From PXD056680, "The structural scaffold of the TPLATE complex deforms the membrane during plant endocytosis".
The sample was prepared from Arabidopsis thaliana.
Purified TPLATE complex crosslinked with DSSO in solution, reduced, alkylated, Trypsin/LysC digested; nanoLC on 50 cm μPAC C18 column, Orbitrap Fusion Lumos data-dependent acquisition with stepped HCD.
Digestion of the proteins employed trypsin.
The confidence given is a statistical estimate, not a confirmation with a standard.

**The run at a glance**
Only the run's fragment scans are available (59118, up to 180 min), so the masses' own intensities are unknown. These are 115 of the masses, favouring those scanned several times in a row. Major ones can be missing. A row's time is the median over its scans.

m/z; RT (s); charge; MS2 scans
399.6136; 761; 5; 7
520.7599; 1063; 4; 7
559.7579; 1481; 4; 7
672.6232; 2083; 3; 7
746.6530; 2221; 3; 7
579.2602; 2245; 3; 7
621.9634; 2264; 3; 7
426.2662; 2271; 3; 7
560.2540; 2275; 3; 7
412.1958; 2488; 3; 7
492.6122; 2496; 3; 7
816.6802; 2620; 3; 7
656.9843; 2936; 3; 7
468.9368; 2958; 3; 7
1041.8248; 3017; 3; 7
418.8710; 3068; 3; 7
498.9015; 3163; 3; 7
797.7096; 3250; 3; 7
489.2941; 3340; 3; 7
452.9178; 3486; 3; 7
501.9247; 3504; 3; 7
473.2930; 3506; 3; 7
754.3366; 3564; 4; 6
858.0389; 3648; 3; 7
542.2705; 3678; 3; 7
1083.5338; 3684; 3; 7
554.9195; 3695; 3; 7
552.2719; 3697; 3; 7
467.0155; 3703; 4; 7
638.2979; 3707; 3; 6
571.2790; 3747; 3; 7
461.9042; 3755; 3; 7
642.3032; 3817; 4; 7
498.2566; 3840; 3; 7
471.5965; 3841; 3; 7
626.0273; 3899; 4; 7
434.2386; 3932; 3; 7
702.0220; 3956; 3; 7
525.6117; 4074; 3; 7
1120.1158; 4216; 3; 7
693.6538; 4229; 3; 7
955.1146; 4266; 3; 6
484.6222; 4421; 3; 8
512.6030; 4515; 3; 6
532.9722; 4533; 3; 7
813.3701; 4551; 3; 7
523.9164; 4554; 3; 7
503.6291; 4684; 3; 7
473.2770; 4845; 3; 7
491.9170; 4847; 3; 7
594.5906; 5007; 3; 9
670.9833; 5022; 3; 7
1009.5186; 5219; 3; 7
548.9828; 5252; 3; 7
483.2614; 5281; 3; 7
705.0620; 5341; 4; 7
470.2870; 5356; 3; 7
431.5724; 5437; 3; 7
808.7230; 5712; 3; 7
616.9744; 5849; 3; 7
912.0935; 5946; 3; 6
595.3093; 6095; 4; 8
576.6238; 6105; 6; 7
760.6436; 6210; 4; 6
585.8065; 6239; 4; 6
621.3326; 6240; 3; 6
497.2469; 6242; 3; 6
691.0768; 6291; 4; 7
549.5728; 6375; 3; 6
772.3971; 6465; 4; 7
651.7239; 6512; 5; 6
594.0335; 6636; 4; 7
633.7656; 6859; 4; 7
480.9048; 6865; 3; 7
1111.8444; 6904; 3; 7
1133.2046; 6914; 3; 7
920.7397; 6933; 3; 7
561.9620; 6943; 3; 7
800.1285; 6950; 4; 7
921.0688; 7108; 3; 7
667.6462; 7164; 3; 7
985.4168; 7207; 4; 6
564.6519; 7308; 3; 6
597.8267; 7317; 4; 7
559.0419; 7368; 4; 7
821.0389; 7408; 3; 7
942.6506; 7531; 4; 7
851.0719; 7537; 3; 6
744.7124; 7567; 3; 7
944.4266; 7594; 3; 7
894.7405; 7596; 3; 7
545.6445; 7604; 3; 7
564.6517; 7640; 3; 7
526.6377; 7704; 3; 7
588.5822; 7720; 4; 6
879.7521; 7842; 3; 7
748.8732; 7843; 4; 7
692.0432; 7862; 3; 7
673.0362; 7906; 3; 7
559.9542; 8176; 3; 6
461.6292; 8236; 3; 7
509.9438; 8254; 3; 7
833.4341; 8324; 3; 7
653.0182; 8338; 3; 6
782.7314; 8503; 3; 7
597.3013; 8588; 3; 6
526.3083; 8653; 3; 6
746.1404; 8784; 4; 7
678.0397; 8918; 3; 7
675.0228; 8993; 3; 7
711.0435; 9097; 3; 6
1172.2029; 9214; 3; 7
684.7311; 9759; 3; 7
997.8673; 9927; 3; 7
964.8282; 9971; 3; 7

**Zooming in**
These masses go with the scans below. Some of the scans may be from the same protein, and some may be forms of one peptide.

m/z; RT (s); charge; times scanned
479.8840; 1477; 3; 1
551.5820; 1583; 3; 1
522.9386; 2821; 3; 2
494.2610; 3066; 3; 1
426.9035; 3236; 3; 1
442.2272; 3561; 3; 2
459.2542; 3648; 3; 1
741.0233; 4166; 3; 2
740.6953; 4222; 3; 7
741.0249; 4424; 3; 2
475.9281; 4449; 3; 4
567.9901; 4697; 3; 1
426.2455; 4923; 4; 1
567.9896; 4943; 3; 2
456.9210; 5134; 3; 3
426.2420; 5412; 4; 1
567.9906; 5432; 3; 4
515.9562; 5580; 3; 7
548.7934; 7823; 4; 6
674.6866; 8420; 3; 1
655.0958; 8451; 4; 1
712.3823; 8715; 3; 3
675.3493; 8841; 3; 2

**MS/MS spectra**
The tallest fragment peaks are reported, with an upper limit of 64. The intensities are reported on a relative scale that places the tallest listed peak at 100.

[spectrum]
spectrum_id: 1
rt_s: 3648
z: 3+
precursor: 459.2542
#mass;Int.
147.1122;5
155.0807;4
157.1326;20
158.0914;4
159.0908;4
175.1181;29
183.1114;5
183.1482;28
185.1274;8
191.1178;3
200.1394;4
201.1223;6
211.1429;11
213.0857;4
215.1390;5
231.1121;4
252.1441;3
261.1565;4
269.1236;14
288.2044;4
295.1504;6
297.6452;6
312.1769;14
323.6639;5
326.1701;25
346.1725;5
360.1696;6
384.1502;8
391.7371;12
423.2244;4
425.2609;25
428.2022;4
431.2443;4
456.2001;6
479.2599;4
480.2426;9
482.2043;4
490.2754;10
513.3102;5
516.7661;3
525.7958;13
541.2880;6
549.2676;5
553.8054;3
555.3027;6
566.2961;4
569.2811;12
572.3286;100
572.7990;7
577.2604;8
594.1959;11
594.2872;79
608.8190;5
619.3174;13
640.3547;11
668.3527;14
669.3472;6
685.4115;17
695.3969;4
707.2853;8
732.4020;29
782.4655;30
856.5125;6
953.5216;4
Peak annotations:
mz,ion
175.1181,y1 +R
312.1769,y2 +H
425.2609,y3 +L
572.3286,y4 +F
685.4115,y5 +L
782.4655,y6 +P
391.7371,y6^2
953.5216,y8 +GN
525.7958,y9^2 +P
211.1429,b2 +PL
326.1701,b3 +D
423.2244,b4 +P
480.2426,b5 +G
594.2872,b6 +N
158.0914,y1-NH3
295.1504,y2-NH3
555.3027,y4-NH3
577.2604,b6-NH3
183.1482,a2
155.0807,int PG
213.0857,int DP
261.1565,int LF
269.1236,int PGN
384.1502,int DPGN
479.2599,int PGNPL
Top hit: PLDPGNPLFLHR (99%)
Source protein: SH3 domain-containing protein (AXX17_At2g06100, A0A178VS05)

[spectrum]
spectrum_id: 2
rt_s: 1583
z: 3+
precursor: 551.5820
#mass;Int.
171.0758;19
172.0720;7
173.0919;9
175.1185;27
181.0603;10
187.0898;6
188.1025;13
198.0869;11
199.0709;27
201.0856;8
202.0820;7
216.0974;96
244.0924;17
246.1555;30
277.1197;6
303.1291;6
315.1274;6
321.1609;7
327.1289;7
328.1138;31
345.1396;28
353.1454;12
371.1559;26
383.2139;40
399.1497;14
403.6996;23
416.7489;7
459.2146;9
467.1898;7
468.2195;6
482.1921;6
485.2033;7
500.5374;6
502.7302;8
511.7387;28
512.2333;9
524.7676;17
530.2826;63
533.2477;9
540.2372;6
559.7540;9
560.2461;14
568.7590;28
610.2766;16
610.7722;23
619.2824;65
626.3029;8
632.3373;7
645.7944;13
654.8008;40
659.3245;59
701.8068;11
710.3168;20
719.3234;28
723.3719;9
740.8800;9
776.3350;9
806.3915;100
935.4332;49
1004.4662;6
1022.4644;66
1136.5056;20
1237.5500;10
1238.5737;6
Peak annotations:
mz,ion
175.1185,y1 +R
246.1555,y2 +A
383.2139,y3 +H
530.2826,y4 +F
659.3245,y5 +E
806.3915,y6 +F
403.6996,y6^2
935.4332,y7 +E
468.2195,y7^2
1022.4644,y8 +S
511.7387,y8^2
1136.5056,y9 +N
568.7590,y9^2
1237.5500,y10 +T
619.2824,y10^2
654.8008,y11^2 +A
719.3234,y12^2 +E
216.0974,b2 +TN
345.1396,b3 +E
321.1609,y5-H2O^2
459.2146,y7-H2O^2
502.7302,y8-H2O^2
559.7540,y9-H2O^2
560.2461,y9-NH3^2
610.2766,y10-H2O^2
610.7722,y10-NH3^2
645.7944,y11-H2O^2
710.3168,y12-H2O^2
198.0869,b2-H2O
199.0709,b2-NH3
327.1289,b3-H2O
328.1138,b3-NH3
399.1497,b4-NH3
188.1025,a2
173.0919,int AT
201.0856,int EA
202.0820,int NS
244.0924,int NE
277.1197,int EF
303.1291,int TNS
315.1274,int NEA
Top hit: TNEATNSEFEFHAR (99%)
Source protein: SH3 domain-containing protein (AXX17_At2g06100, A0A178VS05)

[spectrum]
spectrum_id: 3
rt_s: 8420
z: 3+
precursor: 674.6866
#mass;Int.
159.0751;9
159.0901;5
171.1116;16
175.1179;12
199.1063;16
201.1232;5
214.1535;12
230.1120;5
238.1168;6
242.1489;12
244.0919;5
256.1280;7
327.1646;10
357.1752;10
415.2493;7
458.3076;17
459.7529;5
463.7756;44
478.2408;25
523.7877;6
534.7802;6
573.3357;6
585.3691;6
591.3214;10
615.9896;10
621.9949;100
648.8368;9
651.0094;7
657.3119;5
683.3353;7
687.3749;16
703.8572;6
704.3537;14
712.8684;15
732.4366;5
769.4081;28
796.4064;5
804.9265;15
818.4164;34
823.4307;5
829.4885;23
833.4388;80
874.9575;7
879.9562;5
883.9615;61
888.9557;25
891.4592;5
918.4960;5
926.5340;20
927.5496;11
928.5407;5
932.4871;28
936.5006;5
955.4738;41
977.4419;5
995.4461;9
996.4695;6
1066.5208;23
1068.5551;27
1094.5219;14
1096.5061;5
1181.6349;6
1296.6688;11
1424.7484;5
Peak annotations:
mz,ion
175.1179,y1 +R
458.3076,y4 +VLA
573.3357,y5 +D
687.3749,y6 +N
818.4164,y7 +M
955.4738,y8 +H
478.2408,y8^2
1068.5551,y9 +L
534.7802,y9^2
1181.6349,y10 +I
591.3214,y10^2
1296.6688,y11 +D
648.8368,y11^2
712.8684,y12^2 +Q
769.4081,y13^2 +L
804.9265,y14^2 +A
833.4388,y15^2 +G
883.9615,y16^2 +T
932.4871,y17^2 +P
621.9949,y17^3
159.0751,b2 +AS
256.1280,b3 +P
357.1752,b4 +T
888.9557,b17^2
703.8572,y12-H2O^2
704.3537,y12-NH3^2
796.4064,y14-NH3^2
874.9575,y16-H2O^2
238.1168,b3-H2O
171.1116,int PT-CO
199.1063,int PT
214.1535,int LQ-CO
230.1120,int TGA
242.1489,int LQ
244.0919,int QD
327.1646,int PTGA
Top hit: ASPTGALQDILHMNDVLAR (99%)
Source protein: SH3 domain-containing protein (AXX17_At2g06100, A0A178VS05)

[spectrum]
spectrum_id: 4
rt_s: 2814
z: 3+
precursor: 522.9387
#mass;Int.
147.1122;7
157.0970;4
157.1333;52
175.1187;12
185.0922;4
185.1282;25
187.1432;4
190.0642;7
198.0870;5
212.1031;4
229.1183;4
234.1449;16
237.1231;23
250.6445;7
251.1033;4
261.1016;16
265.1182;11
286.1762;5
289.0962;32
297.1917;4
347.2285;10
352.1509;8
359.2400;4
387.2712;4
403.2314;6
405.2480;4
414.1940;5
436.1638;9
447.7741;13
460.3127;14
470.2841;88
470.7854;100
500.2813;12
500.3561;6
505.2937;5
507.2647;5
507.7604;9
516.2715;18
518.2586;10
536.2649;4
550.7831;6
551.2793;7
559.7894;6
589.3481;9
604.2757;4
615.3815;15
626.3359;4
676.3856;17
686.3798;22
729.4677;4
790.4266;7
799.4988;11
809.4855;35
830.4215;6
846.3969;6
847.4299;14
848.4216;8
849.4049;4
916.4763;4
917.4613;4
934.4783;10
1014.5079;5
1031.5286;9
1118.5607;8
Peak annotations:
mz,ion
147.1122,y1 +K
234.1449,y2 +S
347.2285,y3 +L
460.3127,y4 +L
589.3481,y5 +E
676.3856,y6 +S
790.4266,y7 +N
934.4783,y9 +SG
1031.5286,y10 +P
516.2715,y10^2
1118.5607,y11 +S
559.7894,y11^2
185.1282,b2 +AL
286.1762,b3 +T
536.2649,b5 +YS
830.4215,y8-NH3
916.4763,y9-H2O
917.4613,y9-NH3
1014.5079,y10-NH3
507.2647,y10-H2O^2
507.7604,y10-NH3^2
550.7831,y11-H2O^2
551.2793,y11-NH3^2
518.2586,b5-H2O
157.1333,a2
352.1509,int TYS
Top hit: ALTYSPSGNSELLSK (99%)
Source protein: SH3 domain-containing protein (AXX17_At2g06100, A0A178VS05)

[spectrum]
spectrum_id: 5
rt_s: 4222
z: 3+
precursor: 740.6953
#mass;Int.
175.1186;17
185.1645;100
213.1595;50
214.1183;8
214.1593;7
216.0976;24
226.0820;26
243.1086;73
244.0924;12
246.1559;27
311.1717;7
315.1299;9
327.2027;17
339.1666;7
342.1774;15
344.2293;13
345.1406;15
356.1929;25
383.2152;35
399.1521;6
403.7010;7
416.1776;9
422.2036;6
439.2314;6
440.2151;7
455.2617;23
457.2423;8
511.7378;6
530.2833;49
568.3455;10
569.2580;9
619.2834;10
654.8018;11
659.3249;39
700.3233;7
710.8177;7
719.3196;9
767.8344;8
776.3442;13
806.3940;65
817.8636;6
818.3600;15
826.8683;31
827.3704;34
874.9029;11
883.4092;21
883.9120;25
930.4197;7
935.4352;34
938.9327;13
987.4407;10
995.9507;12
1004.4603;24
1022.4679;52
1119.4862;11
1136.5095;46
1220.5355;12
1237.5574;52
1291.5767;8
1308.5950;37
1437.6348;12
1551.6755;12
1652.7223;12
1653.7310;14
Compared with scan 2, this peptide measures about 567.34 Da heavier. Shared peaks include that scan's y7, y8, y8^2, y9, y10, y10^2, y11^2 and y12^2.
Peak annotations:
mz,ion
175.1186,y1 +R
246.1559,y2 +A
383.2152,y3 +H
530.2833,y4 +F
659.3249,y5 +E
806.3940,y6 +F
403.7010,y6^2
935.4352,y7 +E
1022.4679,y8 +S
511.7378,y8^2
1136.5095,y9 +N
1237.5574,y10 +T
619.2834,y10^2
1308.5950,y11 +A
654.8018,y11^2
1437.6348,y12 +E
719.3196,y12^2
1551.6755,y13 +N
776.3442,y13^2
1652.7223,y14 +T
826.8683,y14^2
883.4092,y15^2 +L
1004.4603,y17^2 +NQ
213.1595,b2 +IV
327.2027,b3 +N
455.2617,b4 +Q
568.3455,b5 +L
1119.4862,y9-NH3
1220.5355,y10-NH3
1291.5767,y11-NH3
767.8344,y13-NH3^2
817.8636,y14-H2O^2
818.3600,y14-NH3^2
874.9029,y15-NH3^2
938.9327,y16-NH3^2
995.9507,y17-NH3^2
185.1645,a2
214.1183,int VN
216.0976,int TN
226.0820,int NE-H2O
243.1086,int NQ
244.0924,int NE
315.1299,int NEA
342.1774,int VNQ
345.1406,int TNE
356.1929,int NQL
416.1776,int TNEA
457.2423,int NQLT
827.3704,y14^2+i
883.9120,y15^2+i
1653.7310,y14+i
Top hit: IVNQLTNEATNSEFEFHAR (99%)
Source protein: SH3 domain-containing protein (AXX17_At2g06100, A0A178VS05)

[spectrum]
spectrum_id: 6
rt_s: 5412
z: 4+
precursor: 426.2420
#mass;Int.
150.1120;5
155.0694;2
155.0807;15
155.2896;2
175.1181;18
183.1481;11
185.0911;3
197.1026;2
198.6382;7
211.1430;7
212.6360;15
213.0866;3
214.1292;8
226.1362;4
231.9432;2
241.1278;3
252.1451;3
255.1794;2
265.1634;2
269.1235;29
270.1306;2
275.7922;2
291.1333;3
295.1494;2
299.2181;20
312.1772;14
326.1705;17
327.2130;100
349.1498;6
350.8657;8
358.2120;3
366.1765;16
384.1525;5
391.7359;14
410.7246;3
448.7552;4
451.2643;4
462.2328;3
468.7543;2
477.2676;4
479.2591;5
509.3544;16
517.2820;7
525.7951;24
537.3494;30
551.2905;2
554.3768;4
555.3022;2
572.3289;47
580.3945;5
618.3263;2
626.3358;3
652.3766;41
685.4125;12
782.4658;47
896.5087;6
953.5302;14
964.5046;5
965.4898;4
Compared with scan 1, the neutral mass is about 326.20 Da heavier. The peaks in common include scan 1's y1, y2, y4, y5, y6, y6^2, y8 and y9^2. Moved by the same mass: scan 1's b2 to 537.3494 (b4 here), b3 to 652.3766 (b5 here).
Peak annotations:
mz,ion
175.1181,y1 +R
312.1772,y2 +H
572.3289,y4 +FL
685.4125,y5 +L
782.4658,y6 +P
391.7359,y6^2
896.5087,y7 +N
448.7552,y7^2
953.5302,y8 +G
477.2676,y8^2
525.7951,y9^2 +P
350.8657,y9^3
214.1292,b1 +[Carbamidomethyl]-R
327.2130,b2 +L
212.6360,b3^2 +P
537.3494,b4 +L
652.3766,b5 +D
295.1494,y2-NH3
555.3022,y4-NH3
468.7543,y8-NH3^2
517.2820,y9-NH3^2
299.2181,a2
509.3544,a4
155.0807,int PG
183.1481,int LP-CO
185.0911,int DP-CO
211.1430,int LP
213.0866,int DP
269.1235,int PGN
326.1705,int PLD
358.2120,int PLF
366.1765,int PGNP
384.1525,int DPGN
479.2591,int PGNPL
Top hit: [Carbamidomethyl]-RLPLDPGNPLFLHR (90%)
Source protein: SH3 domain-containing protein (AXX17_At2g06100, A0A178VS05)

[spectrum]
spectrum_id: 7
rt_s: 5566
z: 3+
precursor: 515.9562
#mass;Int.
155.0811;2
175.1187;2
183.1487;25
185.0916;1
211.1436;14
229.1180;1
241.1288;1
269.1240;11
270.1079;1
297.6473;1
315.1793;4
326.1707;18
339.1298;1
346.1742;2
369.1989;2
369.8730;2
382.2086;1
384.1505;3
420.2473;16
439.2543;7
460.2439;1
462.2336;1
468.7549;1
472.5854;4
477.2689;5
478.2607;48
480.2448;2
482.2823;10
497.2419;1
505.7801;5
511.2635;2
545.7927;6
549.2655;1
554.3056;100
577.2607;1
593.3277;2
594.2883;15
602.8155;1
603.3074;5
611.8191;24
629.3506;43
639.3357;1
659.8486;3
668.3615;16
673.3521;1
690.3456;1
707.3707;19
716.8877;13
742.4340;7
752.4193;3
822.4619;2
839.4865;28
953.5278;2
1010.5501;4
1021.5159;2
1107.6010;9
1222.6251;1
Compared with scan 1, the neutral mass is about 170.11 Da heavier. Shared peaks include that scan's y1. Moved by the same mass: that scan's b4 to 593.3277 (b6 here), y2 to 482.2823 (y3 here), y4 to 742.4340 (y5 here).
Peak annotations:
mz,ion
175.1187,y1 +R
369.1989,y2 +H[Carbamidomethyl]
482.2823,y3 +L
629.3506,y4 +F
315.1793,y4^2
742.4340,y5 +L
839.4865,y6 +P
420.2473,y6^2
953.5278,y7 +N
477.2689,y7^2
1010.5501,y8 +G
505.7801,y8^2
1107.6010,y9 +P
554.3056,y9^2
1222.6251,y10 +D
611.8191,y10^2
668.3615,y11^2 +L
716.8877,y12^2 +P
478.2607,y12^3
211.1436,b2 +LP
439.2543,b4 +LD
593.3277,b6 +PG
707.3707,b7 +N
822.4619,y6-NH3
468.7549,y7-NH3^2
545.7927,y9-NH3^2
602.8155,y10-H2O^2
603.3074,y10-NH3^2
659.8486,y11-NH3^2
690.3456,b7-NH3
183.1487,a2
155.0811,int PG
229.1180,int LD
269.1240,int PGN
270.1079,int DPG
326.1707,int PLD
382.2086,int GNPL
384.1505,int DPGN
480.2448,int PLDPG
594.2883,int PLDPGN
Top hit: LPLDPGNPLFLH[Carbamidomethyl]R (90%)
Source protein: SH3 domain-containing protein (AXX17_At2g06100, A0A178VS05)

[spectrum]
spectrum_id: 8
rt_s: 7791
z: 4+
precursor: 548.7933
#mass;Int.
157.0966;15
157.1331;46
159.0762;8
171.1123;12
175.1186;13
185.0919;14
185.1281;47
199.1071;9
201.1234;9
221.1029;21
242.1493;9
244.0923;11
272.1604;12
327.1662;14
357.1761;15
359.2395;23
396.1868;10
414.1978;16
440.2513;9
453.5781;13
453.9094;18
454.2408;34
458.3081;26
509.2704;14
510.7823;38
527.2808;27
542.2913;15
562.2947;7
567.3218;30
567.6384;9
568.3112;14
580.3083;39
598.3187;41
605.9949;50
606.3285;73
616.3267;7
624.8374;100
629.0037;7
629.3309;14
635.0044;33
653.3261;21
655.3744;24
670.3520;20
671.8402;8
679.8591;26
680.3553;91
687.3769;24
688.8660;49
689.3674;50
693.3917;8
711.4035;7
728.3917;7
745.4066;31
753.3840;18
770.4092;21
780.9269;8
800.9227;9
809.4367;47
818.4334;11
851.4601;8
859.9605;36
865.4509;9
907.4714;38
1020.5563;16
Peak annotations: -
Top hit: none found

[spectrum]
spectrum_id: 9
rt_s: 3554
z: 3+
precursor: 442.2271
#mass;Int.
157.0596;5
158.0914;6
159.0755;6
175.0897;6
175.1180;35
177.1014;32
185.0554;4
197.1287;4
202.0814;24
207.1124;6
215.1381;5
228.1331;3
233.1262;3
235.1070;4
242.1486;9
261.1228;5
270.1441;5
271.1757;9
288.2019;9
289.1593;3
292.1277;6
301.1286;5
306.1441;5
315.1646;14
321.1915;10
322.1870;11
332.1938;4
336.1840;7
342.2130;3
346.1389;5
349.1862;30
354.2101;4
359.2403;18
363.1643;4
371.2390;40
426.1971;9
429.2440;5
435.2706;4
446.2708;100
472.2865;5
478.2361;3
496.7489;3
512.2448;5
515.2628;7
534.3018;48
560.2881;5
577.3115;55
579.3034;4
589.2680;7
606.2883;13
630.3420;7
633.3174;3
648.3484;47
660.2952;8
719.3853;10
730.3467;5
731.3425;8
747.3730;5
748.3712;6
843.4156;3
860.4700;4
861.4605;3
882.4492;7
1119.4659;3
Peak annotations:
mz,ion
175.1180,y1 +R
288.2019,y2 +L
359.2403,y3 +A
446.2708,y4 +S
577.3115,y5 +M
289.1593,y5^2
648.3484,y6 +A
719.3853,y7 +A
882.4492,y8 +Y
202.0814,b2 +SN
315.1646,b3 +L
606.2883,b5 +QY
158.0914,y1-NH3
271.1757,y2-NH3
342.2130,y3-NH3
429.2440,y4-NH3
560.2881,y5-NH3
630.3420,y6-H2O
496.7489,y9-H2O^2
185.0554,b2-NH3
426.1971,b4-NH3
660.2952,b6-NH3
730.3467,b7-H2O
731.3425,b7-NH3
159.0755,int SA
207.1124,int YA-CO
228.1331,int NL
235.1070,int YA
242.1486,int LQ
292.1277,int QY
306.1441,int YAA
363.1643,int QYA
Top hit: SNLQYAAMSALR (99%)
Source protein: SH3 domain-containing protein (AXX17_At2g06100, A0A178VS05)

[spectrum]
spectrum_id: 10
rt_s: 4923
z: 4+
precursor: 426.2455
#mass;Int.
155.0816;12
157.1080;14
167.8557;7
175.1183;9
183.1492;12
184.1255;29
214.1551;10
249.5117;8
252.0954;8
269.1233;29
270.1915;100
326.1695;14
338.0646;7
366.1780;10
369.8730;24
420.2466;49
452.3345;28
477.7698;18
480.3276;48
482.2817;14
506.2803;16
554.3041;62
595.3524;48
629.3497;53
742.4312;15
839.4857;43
Against scan 7, the neutral mass is about 156.11 Da heavier. Recurring here: scan 7's y1, y3, y4, y5, y6, y6^2 and y9^2. Moved by the same mass: scan 7's b4 to 595.3524 (b5 here).
Peak annotations:
mz,ion
175.1183,y1 +R
482.2817,y3 +LH[Carbamidomethyl]
629.3497,y4 +F
742.4312,y5 +L
839.4857,y6 +P
420.2466,y6^2
554.3041,y9^2 +PGN
369.8730,y9^3
270.1915,b2 +RL
184.1255,b3^2 +P
480.3276,b4 +L
595.3524,b5 +D
157.1080,y1-H2O
452.3345,a4
155.0816,int PG
269.1233,int PGN
326.1695,int PLD
366.1780,int PGNP
Top hit: RLPLDPGNPLFLH[Carbamidomethyl]R (75%)
Source protein: SH3 domain-containing protein (AXX17_At2g06100, A0A178VS05), if the peptide is right

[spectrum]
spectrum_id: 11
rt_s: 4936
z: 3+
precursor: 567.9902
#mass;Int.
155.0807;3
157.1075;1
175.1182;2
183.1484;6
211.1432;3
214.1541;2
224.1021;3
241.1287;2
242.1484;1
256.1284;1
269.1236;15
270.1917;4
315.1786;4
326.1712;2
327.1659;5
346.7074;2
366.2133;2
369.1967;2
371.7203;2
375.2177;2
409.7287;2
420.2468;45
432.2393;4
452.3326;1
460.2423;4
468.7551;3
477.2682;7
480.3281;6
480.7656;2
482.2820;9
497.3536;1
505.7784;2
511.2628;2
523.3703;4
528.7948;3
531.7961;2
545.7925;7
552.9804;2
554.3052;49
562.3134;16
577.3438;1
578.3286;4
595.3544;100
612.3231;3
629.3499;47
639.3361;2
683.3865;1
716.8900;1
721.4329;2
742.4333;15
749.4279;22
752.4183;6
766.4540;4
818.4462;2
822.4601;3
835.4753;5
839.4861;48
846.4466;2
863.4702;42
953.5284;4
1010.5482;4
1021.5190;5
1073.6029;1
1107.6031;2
Against scan 7, this peptide measures about 156.10 Da heavier. The peaks in common include that scan's y6^2, y7, y7^2, y8, y8^2, y9, y9^2 and y12^2. Moved by the same mass: that scan's b4 to 595.3544 (b5 here), b6 to 749.4279 (b7 here), b7 to 863.4702 (b8 here).
Peak annotations:
mz,ion
175.1182,y1 +R
369.1967,y2 +H[Carbamidomethyl]
482.2820,y3 +L
629.3499,y4 +F
315.1786,y4^2
742.4333,y5 +L
371.7203,y5^2
839.4861,y6 +P
420.2468,y6^2
953.5284,y7 +N
477.2682,y7^2
1010.5482,y8 +G
505.7784,y8^2
1107.6031,y9 +P
554.3052,y9^2
716.8900,y12^2 +PLD
270.1917,b2 +RL
480.3281,b4 +PL
595.3544,b5 +D
346.7074,b6^2 +P
749.4279,b7 +G
375.2177,b7^2
863.4702,b8 +N
432.2393,b8^2
480.7656,b9^2 +P
1073.6029,b10 +L
157.1075,y1-H2O
612.3231,y4-NH3
822.4601,y6-NH3
468.7551,y7-NH3^2
545.7925,y9-NH3^2
577.3438,b5-H2O
578.3286,b5-NH3
366.2133,b7-H2O^2
846.4466,b8-NH3
528.7948,b10-NH3^2
452.3326,a4
721.4329,a7
835.4753,a8
562.3134,parent-NH3^3
155.0807,int PG
183.1484,int LP-CO
211.1432,int LP
269.1236,int PGN
326.1712,int PLD
Top hit: RLPLDPGNPLFLH[Carbamidomethyl]R (75%)
Source protein: SH3 domain-containing protein (AXX17_At2g06100, A0A178VS05), if the peptide is right

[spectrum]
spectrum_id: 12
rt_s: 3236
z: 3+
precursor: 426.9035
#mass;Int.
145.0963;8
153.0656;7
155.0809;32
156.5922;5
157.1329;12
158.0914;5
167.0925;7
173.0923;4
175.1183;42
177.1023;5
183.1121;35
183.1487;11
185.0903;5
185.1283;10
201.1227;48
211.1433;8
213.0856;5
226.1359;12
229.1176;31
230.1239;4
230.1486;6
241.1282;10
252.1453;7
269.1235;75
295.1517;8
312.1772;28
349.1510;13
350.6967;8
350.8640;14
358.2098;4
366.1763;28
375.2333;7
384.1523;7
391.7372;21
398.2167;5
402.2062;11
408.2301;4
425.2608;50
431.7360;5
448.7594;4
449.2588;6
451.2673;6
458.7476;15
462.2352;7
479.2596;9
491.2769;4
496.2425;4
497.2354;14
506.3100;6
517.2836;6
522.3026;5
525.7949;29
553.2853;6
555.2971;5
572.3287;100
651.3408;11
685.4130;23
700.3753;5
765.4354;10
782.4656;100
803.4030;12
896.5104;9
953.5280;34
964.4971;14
Relative to scan 1, the neutral mass is about 97.05 Da lighter. Recurring here: that scan's y2, y3, y4, y5, y6, y6^2, y8 and y9^2. Shifted by that mass: scan 1's b3 to 229.1176 (b2 here), b6 to 497.2354 (b5 here).
Peak annotations:
mz,ion
175.1183,y1 +R
312.1772,y2 +H
156.5922,y2^2
425.2608,y3 +L
572.3287,y4 +F
685.4130,y5 +L
782.4656,y6 +P
391.7372,y6^2
896.5104,y7 +N
448.7594,y7^2
953.5280,y8 +G
525.7949,y9^2 +P
350.8640,y9^3
229.1176,b2 +LD
497.2354,b5 +PGN
158.0914,y1-NH3
295.1517,y2-NH3
408.2301,y3-NH3
555.2971,y4-NH3
765.4354,y6-NH3
517.2836,y9-NH3^2
201.1227,a2
155.0809,int PG
183.1487,int PL-CO
185.0903,int DP-CO
211.1433,int PL
213.0856,int DP
269.1235,int PGN
358.2098,int PLF
366.1763,int PGNP
384.1523,int DPGN
398.2167,int FLH
479.2596,int PGNPL
Top hit: LDPGNPLFLHR (99%)
Source protein: SH3 domain-containing protein (AXX17_At2g06100, A0A178VS05)

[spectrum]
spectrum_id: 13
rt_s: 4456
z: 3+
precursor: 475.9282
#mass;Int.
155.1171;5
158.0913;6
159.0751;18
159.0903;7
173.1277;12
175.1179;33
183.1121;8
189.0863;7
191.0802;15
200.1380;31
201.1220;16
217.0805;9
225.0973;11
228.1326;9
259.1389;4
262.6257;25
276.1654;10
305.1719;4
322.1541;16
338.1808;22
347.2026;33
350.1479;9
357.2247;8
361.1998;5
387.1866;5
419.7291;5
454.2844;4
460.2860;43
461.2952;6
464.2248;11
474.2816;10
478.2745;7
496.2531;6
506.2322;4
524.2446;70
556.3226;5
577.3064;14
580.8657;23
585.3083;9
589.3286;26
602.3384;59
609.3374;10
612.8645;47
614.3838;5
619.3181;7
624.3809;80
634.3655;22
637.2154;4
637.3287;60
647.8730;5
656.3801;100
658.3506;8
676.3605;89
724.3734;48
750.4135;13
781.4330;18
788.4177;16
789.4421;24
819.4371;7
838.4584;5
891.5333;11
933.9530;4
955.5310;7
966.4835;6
Peak annotations:
mz,ion
175.1179,y1 +R
276.1654,y2 +T
347.2026,y3 +A
460.2860,y4 +L
589.3286,y5 +E
676.3605,y6 +S
789.4421,y7 +L
225.0973,b2 +HS
338.1808,b3 +L
524.2446,b4 +E[Carbamidomethyl]
262.6257,b4^2
637.3287,b5 +I
750.4135,b6 +L
966.4835,b8 +SE
158.0913,y1-NH3
259.1389,y2-NH3
658.3506,y6-H2O
506.2322,b4-H2O
619.3181,b5-H2O
819.4371,b7-H2O
496.2531,a4
609.3374,a5
173.1277,int SL-CO
183.1121,int SL-H2O
189.0863,int SE-CO
201.1220,int SL
217.0805,int SE
387.1866,int SLE[Carbamidomethyl]
Top hit: HSLE[Carbamidomethyl]ILSELATR (85%)
Source protein: SH3 domain-containing protein (AXX17_At2g06100, A0A178VS05)

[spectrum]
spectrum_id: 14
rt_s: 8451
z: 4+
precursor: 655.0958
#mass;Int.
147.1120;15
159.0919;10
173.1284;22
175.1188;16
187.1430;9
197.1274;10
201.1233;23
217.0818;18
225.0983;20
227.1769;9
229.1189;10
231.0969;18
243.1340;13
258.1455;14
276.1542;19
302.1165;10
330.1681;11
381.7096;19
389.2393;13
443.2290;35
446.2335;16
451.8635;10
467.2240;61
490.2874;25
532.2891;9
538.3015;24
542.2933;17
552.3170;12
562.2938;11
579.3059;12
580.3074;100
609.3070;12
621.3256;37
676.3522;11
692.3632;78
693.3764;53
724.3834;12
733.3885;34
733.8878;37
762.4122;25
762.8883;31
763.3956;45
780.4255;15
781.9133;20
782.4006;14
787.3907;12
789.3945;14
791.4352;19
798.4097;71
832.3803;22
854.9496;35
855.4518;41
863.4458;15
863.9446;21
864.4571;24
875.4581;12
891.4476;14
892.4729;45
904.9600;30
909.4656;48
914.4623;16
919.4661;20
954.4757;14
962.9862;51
Peak annotations:
mz,ion
147.1120,y1 +K
276.1542,y2 +E
389.2393,y3 +L
490.2874,y4 +T
621.3256,y5 +M
692.3632,y6 +A
791.4352,y7 +V
892.4729,y8 +T
762.8883,y13^2
798.4097,y14^2 +A
854.9496,y15^2 +L
919.4661,y16^2 +E
962.9862,y17^2 +S
225.0983,b2 +HS
467.2240,b4 +LE
580.3074,b5 +I
780.4255,b7 +LS
909.4656,b8 +E
733.3885,b13^2
781.9133,b14^2 +P
863.4458,b15^2 +Y
258.1455,y2-H2O
875.4581,y8-NH3
789.3945,y14-H2O^2
954.4757,y17-NH3^2
562.2938,b5-H2O
762.4122,b7-H2O
381.7096,b7-H2O^2
891.4476,b8-H2O
446.2335,b8-H2O^2
724.3834,b13-H2O^2
904.9600,b16-H2O^2
552.3170,a5
173.1284,int SL-CO
201.1233,int SL
217.0818,int SE
227.1769,int IL
243.1340,int LE
330.1681,int SLE
733.8878,b13^2+i
763.3956,y13^2+i
855.4518,y15^2+i
863.9446,b15^2+i
Top hit: HSLEILSELATRDPYTVAMTLEK (99%)
Source protein: SH3 domain-containing protein (AXX17_At2g06100, A0A178VS05)

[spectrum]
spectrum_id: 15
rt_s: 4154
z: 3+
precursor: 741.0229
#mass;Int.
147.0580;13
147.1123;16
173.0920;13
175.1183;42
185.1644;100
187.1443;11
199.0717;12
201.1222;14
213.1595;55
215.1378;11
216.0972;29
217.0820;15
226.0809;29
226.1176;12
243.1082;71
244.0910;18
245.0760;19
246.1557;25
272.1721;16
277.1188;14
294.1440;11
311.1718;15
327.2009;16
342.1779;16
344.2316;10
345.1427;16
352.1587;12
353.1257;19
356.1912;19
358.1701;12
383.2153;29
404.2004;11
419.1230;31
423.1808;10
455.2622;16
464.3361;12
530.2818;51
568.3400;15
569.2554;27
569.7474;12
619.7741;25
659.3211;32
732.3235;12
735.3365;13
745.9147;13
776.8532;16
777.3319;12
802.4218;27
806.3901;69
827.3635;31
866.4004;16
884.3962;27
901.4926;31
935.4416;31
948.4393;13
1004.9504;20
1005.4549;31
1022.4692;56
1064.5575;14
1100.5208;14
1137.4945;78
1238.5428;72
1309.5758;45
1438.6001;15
Against scan 5, this peptide measures about 0.98 Da heavier. The peaks in common include scan 5's y1, y2, y3, y4, y5, y6, y7 and y8. Shifted by that mass, divided by the ion's charge: scan 5's y9 to 1137.4945, y10 to 1238.5428, y10^2 to 619.7741, y11 to 1309.5758, y12 to 1438.6001.
Peak annotations:
mz,ion
175.1183,y1 +R
246.1557,y2 +A
383.2153,y3 +H
530.2818,y4 +F
659.3211,y5 +E
806.3901,y6 +F
935.4416,y7 +E
1022.4692,y8 +S
1137.4945,y9 +N[Deamidated]
569.2554,y9^2
1238.5428,y10 +T
619.7741,y10^2
1309.5758,y11 +A
1438.6001,y12 +E
827.3635,y14^2 +TN
1004.9504,y17^2 +NQL
213.1595,b2 +IV
327.2009,b3 +N
455.2622,b4 +Q
568.3400,b5 +L
1005.4549,y8-NH3
185.1644,a2
735.3365,parent-NH3^3
173.0920,int AT
187.1443,int LT-CO
199.0717,int TN[Deamidated]-H2O
215.1378,int LT
216.0972,int TN
217.0820,int TN[Deamidated]
226.0809,int NE-H2O
243.1082,int NQ
244.0910,int NE
277.1188,int EF
342.1779,int VNQ
345.1427,int TNE
356.1912,int NQL
Top hit: IVNQLTNEATN[Deamidated]SEFEFHAR (99%)
Source protein: SH3 domain-containing protein (AXX17_At2g06100, A0A178VS05)

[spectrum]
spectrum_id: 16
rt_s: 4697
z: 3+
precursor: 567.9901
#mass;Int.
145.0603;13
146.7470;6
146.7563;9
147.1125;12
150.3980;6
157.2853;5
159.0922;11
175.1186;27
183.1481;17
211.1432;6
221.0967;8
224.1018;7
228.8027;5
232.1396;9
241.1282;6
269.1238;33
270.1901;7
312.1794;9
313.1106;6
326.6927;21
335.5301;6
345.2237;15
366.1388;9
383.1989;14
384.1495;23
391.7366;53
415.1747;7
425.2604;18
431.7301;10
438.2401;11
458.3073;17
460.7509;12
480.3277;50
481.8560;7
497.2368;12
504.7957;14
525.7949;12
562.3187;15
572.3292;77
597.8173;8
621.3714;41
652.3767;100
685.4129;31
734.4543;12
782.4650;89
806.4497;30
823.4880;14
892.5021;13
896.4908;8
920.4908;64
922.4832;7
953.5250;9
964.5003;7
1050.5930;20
The same neutral mass as scan 6, at another charge, but 12 min earlier. A modification may sit on another residue here, which would move the fragments between the two sites. The peaks in common include that scan's y1, y2, y4, y5, y6, y6^2, y8 and y9^2.
Peak annotations:
mz,ion
175.1186,y1 +R
312.1794,y2 +H
425.2604,y3 +L
572.3292,y4 +F
685.4129,y5 +L
782.4650,y6 +P
391.7366,y6^2
953.5250,y8 +GN
525.7949,y9^2 +P
270.1901,b2 +RL
480.3277,b4 +PL
652.3767,b5 +D[Carbamidomethyl]
326.6927,b5^2
806.4497,b7 +PG
920.4908,b8 +N
460.7509,b8^2
892.5021,a8
562.3187,parent-NH3^3
183.1481,int LP-CO
211.1432,int LP
269.1238,int PGN
Top hit: RLPLD[Carbamidomethyl]PGNPLFLHR (85%)
Source protein: SH3 domain-containing protein (AXX17_At2g06100, A0A178VS05)

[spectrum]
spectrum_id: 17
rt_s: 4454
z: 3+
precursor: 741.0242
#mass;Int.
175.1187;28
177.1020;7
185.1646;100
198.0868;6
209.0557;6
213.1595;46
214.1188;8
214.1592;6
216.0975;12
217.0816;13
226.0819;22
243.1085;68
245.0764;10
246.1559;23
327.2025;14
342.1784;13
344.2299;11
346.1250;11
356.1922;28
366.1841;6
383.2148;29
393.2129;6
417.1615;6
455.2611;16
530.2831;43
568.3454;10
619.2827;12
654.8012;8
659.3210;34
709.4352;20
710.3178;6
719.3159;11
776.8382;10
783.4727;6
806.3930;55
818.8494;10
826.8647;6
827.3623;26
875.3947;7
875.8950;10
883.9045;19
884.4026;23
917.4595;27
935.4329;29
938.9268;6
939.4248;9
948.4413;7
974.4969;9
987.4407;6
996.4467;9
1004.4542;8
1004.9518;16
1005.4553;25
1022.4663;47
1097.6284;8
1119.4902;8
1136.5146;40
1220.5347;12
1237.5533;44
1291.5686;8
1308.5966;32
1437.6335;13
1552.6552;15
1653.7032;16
The same precursor as scan 15, but 5 min later. A modification may sit on another residue here, which would move the fragments between the two sites. The peaks in common include scan 15's y3, y4, y5, y6, y7, y8, y14^2 and y17^2.
Peak annotations:
mz,ion
175.1187,y1 +R
246.1559,y2 +A
383.2148,y3 +H
530.2831,y4 +F
659.3210,y5 +E
806.3930,y6 +F
935.4329,y7 +E
1022.4663,y8 +S
1136.5146,y9 +N
1237.5533,y10 +T
619.2827,y10^2
1308.5966,y11 +A
654.8012,y11^2
1437.6335,y12 +E
719.3159,y12^2
1552.6552,y13 +N[Deamidated]
776.8382,y13^2
1653.7032,y14 +T
827.3623,y14^2
883.9045,y15^2 +L
1004.9518,y17^2 +NQ
213.1595,b2 +IV
327.2025,b3 +N
455.2611,b4 +Q
568.3454,b5 +L
366.1841,y3-NH3
1004.4542,y8-H2O
1119.4902,y9-NH3
1220.5347,y10-NH3
1291.5686,y11-NH3
710.3178,y12-H2O^2
818.8494,y14-NH3^2
875.3947,y15-NH3^2
938.9268,y16-H2O^2
939.4248,y16-NH3^2
996.4467,y17-NH3^2
185.1646,a2
198.0868,int TN-H2O
214.1188,int VN
216.0975,int TN
217.0816,int TN[Deamidated]
243.1085,int NQ
245.0764,int N[Deamidated]E
342.1784,int VNQ
346.1250,int TN[Deamidated]E
356.1922,int NQL
417.1615,int TN[Deamidated]EA
875.8950,y15-NH3^2+i
884.4026,y15^2+i
1005.4553,y17^2+i
Top hit: IVNQLTN[Deamidated]EATNSEFEFHAR (99%)
Source protein: SH3 domain-containing protein (AXX17_At2g06100, A0A178VS05)

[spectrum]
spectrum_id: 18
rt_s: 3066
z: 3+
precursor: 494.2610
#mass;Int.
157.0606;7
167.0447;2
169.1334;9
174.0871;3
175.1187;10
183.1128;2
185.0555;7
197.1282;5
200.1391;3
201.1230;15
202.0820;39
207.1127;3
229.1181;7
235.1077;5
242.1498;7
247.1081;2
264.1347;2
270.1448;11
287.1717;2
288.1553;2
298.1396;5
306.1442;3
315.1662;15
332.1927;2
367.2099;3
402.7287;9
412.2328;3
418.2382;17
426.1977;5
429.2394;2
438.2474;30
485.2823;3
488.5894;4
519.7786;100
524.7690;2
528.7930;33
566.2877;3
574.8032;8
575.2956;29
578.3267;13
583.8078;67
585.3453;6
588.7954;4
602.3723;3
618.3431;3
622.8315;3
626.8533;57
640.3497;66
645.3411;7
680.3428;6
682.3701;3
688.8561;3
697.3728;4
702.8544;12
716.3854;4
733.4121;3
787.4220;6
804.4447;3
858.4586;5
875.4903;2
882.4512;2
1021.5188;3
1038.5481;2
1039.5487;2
Relative to scan 9, this peptide measures about 156.10 Da heavier. Shared peaks include scan 9's b2, b3 and y1. Shifted by that mass, divided by the ion's charge: that scan's y4 to 602.3723 (y5 here), y5 to 733.4121 (y6 here), y5^2 to 367.2099 (y6^2 here), y6 to 804.4447 (y7 here), y7 to 875.4903 (y8 here).
Peak annotations:
mz,ion
175.1187,y1 +R
602.3723,y5
733.4121,y6 +M
367.2099,y6^2
804.4447,y7 +A
402.7287,y7^2
875.4903,y8 +A
438.2474,y8^2
1038.5481,y9 +Y
519.7786,y9^2
583.8078,y10^2 +Q
640.3497,y11^2 +L
697.3728,y12^2 +N
202.0820,b2 +SN
315.1662,b3 +L
585.3453,y5-NH3
716.3854,y6-NH3
787.4220,y7-NH3
858.4586,y8-NH3
429.2394,y8-H2O^2
1021.5188,y9-NH3
574.8032,y10-H2O^2
575.2956,y10-NH3^2
688.8561,y12-NH3^2
185.0555,b2-NH3
298.1396,b3-NH3
426.1977,b4-NH3
174.0871,a2
287.1717,a3
488.5894,parent-NH3^3
207.1127,int YA-CO
235.1077,int YA
242.1498,int LQ
306.1442,int YAA
1039.5487,y9+i
Top hit: SNLQYAAMSALRR (99%)
Source protein: SH3 domain-containing protein (AXX17_At2g06100, A0A178VS05)

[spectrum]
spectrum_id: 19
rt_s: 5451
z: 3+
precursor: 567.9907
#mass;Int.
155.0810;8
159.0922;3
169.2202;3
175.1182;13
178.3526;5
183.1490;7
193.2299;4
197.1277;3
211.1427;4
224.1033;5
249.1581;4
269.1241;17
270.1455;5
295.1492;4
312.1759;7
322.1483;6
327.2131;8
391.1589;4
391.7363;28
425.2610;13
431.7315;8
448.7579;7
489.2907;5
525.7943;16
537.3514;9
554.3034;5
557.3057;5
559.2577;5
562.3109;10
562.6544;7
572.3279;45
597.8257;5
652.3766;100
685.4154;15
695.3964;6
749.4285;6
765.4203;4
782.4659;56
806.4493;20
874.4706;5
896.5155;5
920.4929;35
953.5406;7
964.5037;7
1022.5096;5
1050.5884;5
The same precursor as scan 16, but 13 min later. A modification may sit on another residue here, which would move the fragments between the two sites. Recurring here: scan 16's y1, y2, y3, y4, y5, y6, y6^2 and y9^2.
Peak annotations:
mz,ion
175.1182,y1 +R
312.1759,y2 +H
425.2610,y3 +L
572.3279,y4 +F
685.4154,y5 +L
782.4659,y6 +P
391.7363,y6^2
896.5155,y7 +N
448.7579,y7^2
1050.5884,y9 +PG
525.7943,y9^2
327.2131,b2 +[Carbamidomethyl]-RL
537.3514,b4 +PL
652.3766,b5 +D
749.4285,b6 +P
806.4493,b7 +G
920.4929,b8 +N
295.1492,y2-NH3
557.3057,b10-NH3^2
562.3109,parent-NH3^3
155.0810,int PG
183.1490,int LP-CO
211.1427,int LP
269.1241,int PGN
Top hit: [Carbamidomethyl]-RLPLDPGNPLFLHR (70%)
Source protein: SH3 domain-containing protein (AXX17_At2g06100, A0A178VS05), if the peptide is right

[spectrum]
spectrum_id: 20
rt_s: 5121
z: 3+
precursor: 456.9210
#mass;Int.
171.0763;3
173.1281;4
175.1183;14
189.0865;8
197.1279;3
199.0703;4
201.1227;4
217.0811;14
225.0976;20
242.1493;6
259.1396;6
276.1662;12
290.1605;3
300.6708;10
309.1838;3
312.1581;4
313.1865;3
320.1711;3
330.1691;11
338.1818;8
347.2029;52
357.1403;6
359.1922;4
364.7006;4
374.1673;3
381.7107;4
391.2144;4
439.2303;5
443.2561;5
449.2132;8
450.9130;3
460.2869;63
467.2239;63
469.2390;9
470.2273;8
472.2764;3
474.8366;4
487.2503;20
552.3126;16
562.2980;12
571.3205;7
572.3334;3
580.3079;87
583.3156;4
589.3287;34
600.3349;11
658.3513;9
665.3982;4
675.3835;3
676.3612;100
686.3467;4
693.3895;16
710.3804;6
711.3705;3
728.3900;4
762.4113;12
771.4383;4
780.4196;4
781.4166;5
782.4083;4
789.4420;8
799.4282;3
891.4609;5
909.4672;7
Against scan 13, the neutral mass is about 57.02 Da lighter. Shared peaks include scan 13's b3, y1, y2, y3, y4, y5, y6 and y7. Shifted by that mass: scan 13's b4 to 467.2239, b5 to 580.3079, b6 to 693.3895, b8 to 909.4672.
Peak annotations:
mz,ion
175.1183,y1 +R
276.1662,y2 +T
347.2029,y3 +A
460.2869,y4 +L
589.3287,y5 +E
676.3612,y6 +S
789.4420,y7 +L
225.0976,b2 +HS
338.1818,b3 +L
467.2239,b4 +E
580.3079,b5 +I
693.3895,b6 +L
780.4196,b7 +S
909.4672,b8 +E
259.1396,y2-NH3
443.2561,y4-NH3
571.3205,y5-H2O
658.3513,y6-H2O
330.1691,y6-NH3^2
771.4383,y7-H2O
320.1711,b3-H2O
449.2132,b4-H2O
562.2980,b5-H2O
675.3835,b6-H2O
762.4113,b7-H2O
381.7107,b7-H2O^2
891.4609,b8-H2O
439.2303,a4
552.3126,a5
665.3982,a6
450.9130,parent-H2O^3
173.1281,int SL-CO
189.0865,int SE-CO
199.0703,int SE-H2O
201.1227,int SL
217.0811,int SE
Top hit: HSLEILSELATR (99%)
Source protein: SH3 domain-containing protein (AXX17_At2g06100, A0A178VS05)

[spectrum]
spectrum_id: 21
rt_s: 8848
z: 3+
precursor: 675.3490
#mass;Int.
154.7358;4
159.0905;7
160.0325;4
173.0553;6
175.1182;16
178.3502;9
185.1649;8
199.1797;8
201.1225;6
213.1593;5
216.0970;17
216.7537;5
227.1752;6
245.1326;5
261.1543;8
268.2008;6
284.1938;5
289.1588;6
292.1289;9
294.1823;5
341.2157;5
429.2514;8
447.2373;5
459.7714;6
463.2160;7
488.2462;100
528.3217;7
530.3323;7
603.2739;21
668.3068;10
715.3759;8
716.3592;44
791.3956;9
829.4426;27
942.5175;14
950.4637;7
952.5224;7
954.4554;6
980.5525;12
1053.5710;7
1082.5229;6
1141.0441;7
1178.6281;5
Peak annotations:
mz,ion
175.1182,y1 +R
488.2462,y4 +PSE
603.2739,y5 +D
716.3592,y6 +L
829.4426,y7 +L
942.5175,y8 +L
216.0970,b2 +SQ
791.3956,b7
954.4554,b8 +Y
1082.5229,b9 +Q
1053.5710,y9-NH3
199.1797,int IL-CO
201.1225,int SI
227.1752,int IL
292.1289,int YQ
463.2160,int FN[Deamidated]SI
Top hit: SQFN[Deamidated]SILYQLLLDPSER (90%)
Source protein: SH3 domain-containing protein (AXX17_At2g06100, A0A178VS05)

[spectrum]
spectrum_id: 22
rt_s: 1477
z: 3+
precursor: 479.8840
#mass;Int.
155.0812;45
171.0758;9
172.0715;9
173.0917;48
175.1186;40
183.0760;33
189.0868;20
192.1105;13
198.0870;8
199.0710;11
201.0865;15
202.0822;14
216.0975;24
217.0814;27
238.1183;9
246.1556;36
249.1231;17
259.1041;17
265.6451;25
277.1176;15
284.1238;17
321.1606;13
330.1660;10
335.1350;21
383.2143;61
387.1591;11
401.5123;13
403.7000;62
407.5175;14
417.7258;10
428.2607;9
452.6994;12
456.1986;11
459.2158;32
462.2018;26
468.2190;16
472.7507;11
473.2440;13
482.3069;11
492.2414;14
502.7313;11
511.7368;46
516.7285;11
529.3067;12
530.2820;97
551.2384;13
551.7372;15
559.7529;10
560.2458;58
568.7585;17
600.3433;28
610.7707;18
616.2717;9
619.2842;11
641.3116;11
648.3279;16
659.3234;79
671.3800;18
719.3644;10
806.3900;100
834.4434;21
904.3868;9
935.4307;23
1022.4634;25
Compared with scan 2, the neutral mass is about 215.09 Da lighter. The peaks in common include that scan's y6, y6^2, y7, y7^2, y8, y8^2, y9^2 and y10^2.
Peak annotations:
mz,ion
175.1186,y1 +R
246.1556,y2 +A
383.2143,y3 +H
192.1105,y3^2
530.2820,y4 +F
265.6451,y4^2
659.3234,y5 +E
330.1660,y5^2
806.3900,y6 +F
403.7000,y6^2
935.4307,y7 +E
468.2190,y7^2
1022.4634,y8 +S
511.7368,y8^2
568.7585,y9^2 +N
619.2842,y10^2 +T
201.0865,b2 +EA
641.3116,y5-H2O
321.1606,y5-H2O^2
459.2158,y7-H2O^2
502.7313,y8-H2O^2
559.7529,y9-H2O^2
560.2458,y9-NH3^2
610.7707,y10-NH3^2
183.0760,b2-H2O
284.1238,b3-H2O
173.0917,a2
189.0868,int SE-CO
198.0870,int TN-H2O
199.0710,int SE-H2O
202.0822,int NS
216.0975,int TN
217.0814,int SE
249.1231,int EF-CO
277.1176,int EF
Top hit: EATNSEFEFHAR (99%)
Source protein: SH3 domain-containing protein (AXX17_At2g06100, A0A178VS05)

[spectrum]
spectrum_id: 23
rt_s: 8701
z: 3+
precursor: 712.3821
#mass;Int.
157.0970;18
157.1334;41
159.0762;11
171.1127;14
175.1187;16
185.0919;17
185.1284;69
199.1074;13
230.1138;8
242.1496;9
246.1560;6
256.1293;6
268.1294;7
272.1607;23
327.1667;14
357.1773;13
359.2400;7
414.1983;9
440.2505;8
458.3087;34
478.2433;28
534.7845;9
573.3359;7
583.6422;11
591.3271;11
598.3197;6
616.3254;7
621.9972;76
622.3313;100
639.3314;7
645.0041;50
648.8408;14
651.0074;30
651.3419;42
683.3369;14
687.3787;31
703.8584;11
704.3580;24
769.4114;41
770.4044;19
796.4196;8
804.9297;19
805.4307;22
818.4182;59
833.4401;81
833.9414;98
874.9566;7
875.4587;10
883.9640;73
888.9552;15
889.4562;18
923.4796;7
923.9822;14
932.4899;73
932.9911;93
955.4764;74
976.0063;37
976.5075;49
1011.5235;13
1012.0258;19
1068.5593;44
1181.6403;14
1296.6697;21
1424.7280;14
Relative to scan 3, this peptide measures about 113.09 Da heavier. Shared peaks include scan 3's y11, y11^2, y13^2, y14^2, y15^2, y16^2, y17^2 and y17^3. Moved by the same mass: that scan's b2 to 272.1607 (b3 here).
Peak annotations:
mz,ion
175.1187,y1 +R
246.1560,y2 +A
359.2400,y3 +L
458.3087,y4 +V
573.3359,y5 +D
687.3787,y6 +N
818.4182,y7 +M
955.4764,y8 +H
478.2433,y8^2
1068.5593,y9 +L
534.7845,y9^2
1181.6403,y10 +I
591.3271,y10^2
1296.6697,y11 +D
648.8408,y11^2
1424.7280,y12 +Q
769.4114,y13^2 +L
804.9297,y14^2 +A
833.4401,y15^2 +G
883.9640,y16^2 +T
932.4899,y17^2 +P
621.9972,y17^3
976.0063,y18^2 +S
651.0074,y18^3
1011.5235,y19^2 +A
185.1284,b2 +LA
272.1607,b3 +S
598.3197,b7
888.9552,b17^2
703.8584,y12-H2O^2
704.3580,y12-NH3^2
796.4196,y14-NH3^2
874.9566,y16-H2O^2
875.4587,y16-NH3^2
923.4796,y17-H2O^2
923.9822,y17-NH3^2
157.1334,a2
157.0970,int SP-CO
159.0762,int AS
171.1127,int PT-CO
185.0919,int SP
199.1074,int PT
230.1138,int TGA
242.1496,int LQ
256.1293,int ASP
327.1667,int PTGA
357.1773,int LQD
440.2505,int PTGAL
622.3313,y17^3+i
651.3419,y18^3+i
805.4307,y14^2+i
833.9414,y15^2+i
889.4562,b17^2+i
932.9911,y17^2+i
976.5075,y18^2+i
1012.0258,y19^2+i
Top hit: LASPTGALQDILHMNDVLAR (99%)
Source protein: SH3 domain-containing protein (AXX17_At2g06100, A0A178VS05)

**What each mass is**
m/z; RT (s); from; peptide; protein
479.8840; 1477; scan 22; EATNSEFEFHAR; SH3 domain-containing protein (A0A178VS05)
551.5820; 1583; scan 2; TNEATNSEFEFHAR; SH3 domain-containing protein (A0A178VS05)
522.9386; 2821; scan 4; ALTYSPSGNSELLSK; SH3 domain-containing protein (A0A178VS05)
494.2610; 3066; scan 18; SNLQYAAMSALRR; SH3 domain-containing protein (A0A178VS05)
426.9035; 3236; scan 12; LDPGNPLFLHR; SH3 domain-containing protein (A0A178VS05)
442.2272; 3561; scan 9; SNLQYAAMSALR; SH3 domain-containing protein (A0A178VS05)
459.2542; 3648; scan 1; PLDPGNPLFLHR; SH3 domain-containing protein (A0A178VS05)
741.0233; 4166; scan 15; IVNQLTNEATN[Deamidated]SEFEFHAR; SH3 domain-containing protein (A0A178VS05)
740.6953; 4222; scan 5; IVNQLTNEATNSEFEFHAR; SH3 domain-containing protein (A0A178VS05)
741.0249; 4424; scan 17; IVNQLTN[Deamidated]EATNSEFEFHAR; SH3 domain-containing protein (A0A178VS05)
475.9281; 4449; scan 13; HSLE[Carbamidomethyl]ILSELATR; SH3 domain-containing protein (A0A178VS05)
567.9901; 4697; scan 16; RLPLD[Carbamidomethyl]PGNPLFLHR; SH3 domain-containing protein (A0A178VS05)
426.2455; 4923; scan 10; RLPLDPGNPLFLH[Carbamidomethyl]R (uncertain); SH3 domain-containing protein (A0A178VS05), if the peptide is right
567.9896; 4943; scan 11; RLPLDPGNPLFLH[Carbamidomethyl]R (uncertain); SH3 domain-containing protein (A0A178VS05), if the peptide is right
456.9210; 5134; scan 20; HSLEILSELATR; SH3 domain-containing protein (A0A178VS05)
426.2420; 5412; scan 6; [Carbamidomethyl]-RLPLDPGNPLFLHR; SH3 domain-containing protein (A0A178VS05)
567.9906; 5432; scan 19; [Carbamidomethyl]-RLPLDPGNPLFLHR (uncertain); SH3 domain-containing protein (A0A178VS05), if the peptide is right
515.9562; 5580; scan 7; LPLDPGNPLFLH[Carbamidomethyl]R; SH3 domain-containing protein (A0A178VS05)
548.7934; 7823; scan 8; unknown; -
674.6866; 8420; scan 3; ASPTGALQDILHMNDVLAR; SH3 domain-containing protein (A0A178VS05)
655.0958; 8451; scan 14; HSLEILSELATRDPYTVAMTLEK; SH3 domain-containing protein (A0A178VS05)
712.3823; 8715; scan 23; LASPTGALQDILHMNDVLAR; SH3 domain-containing protein (A0A178VS05)
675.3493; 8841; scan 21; SQFN[Deamidated]SILYQLLLDPSER; SH3 domain-containing protein (A0A178VS05)

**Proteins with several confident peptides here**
- Scans 1, 2, 3, 4, 5, 6, 7, 9, 12, 13, 14, 15, 16, 17, 18, 20, 21, 22 and 23: 15 peptides of SH3 domain-containing protein (AXX17_At2g06100, A0A178VS05). These scans cover residues 209-227, 234-248, 285-310, 325-367 and 391-407 of its 1196 residues. Scans 10, 11 and 19 may belong here too.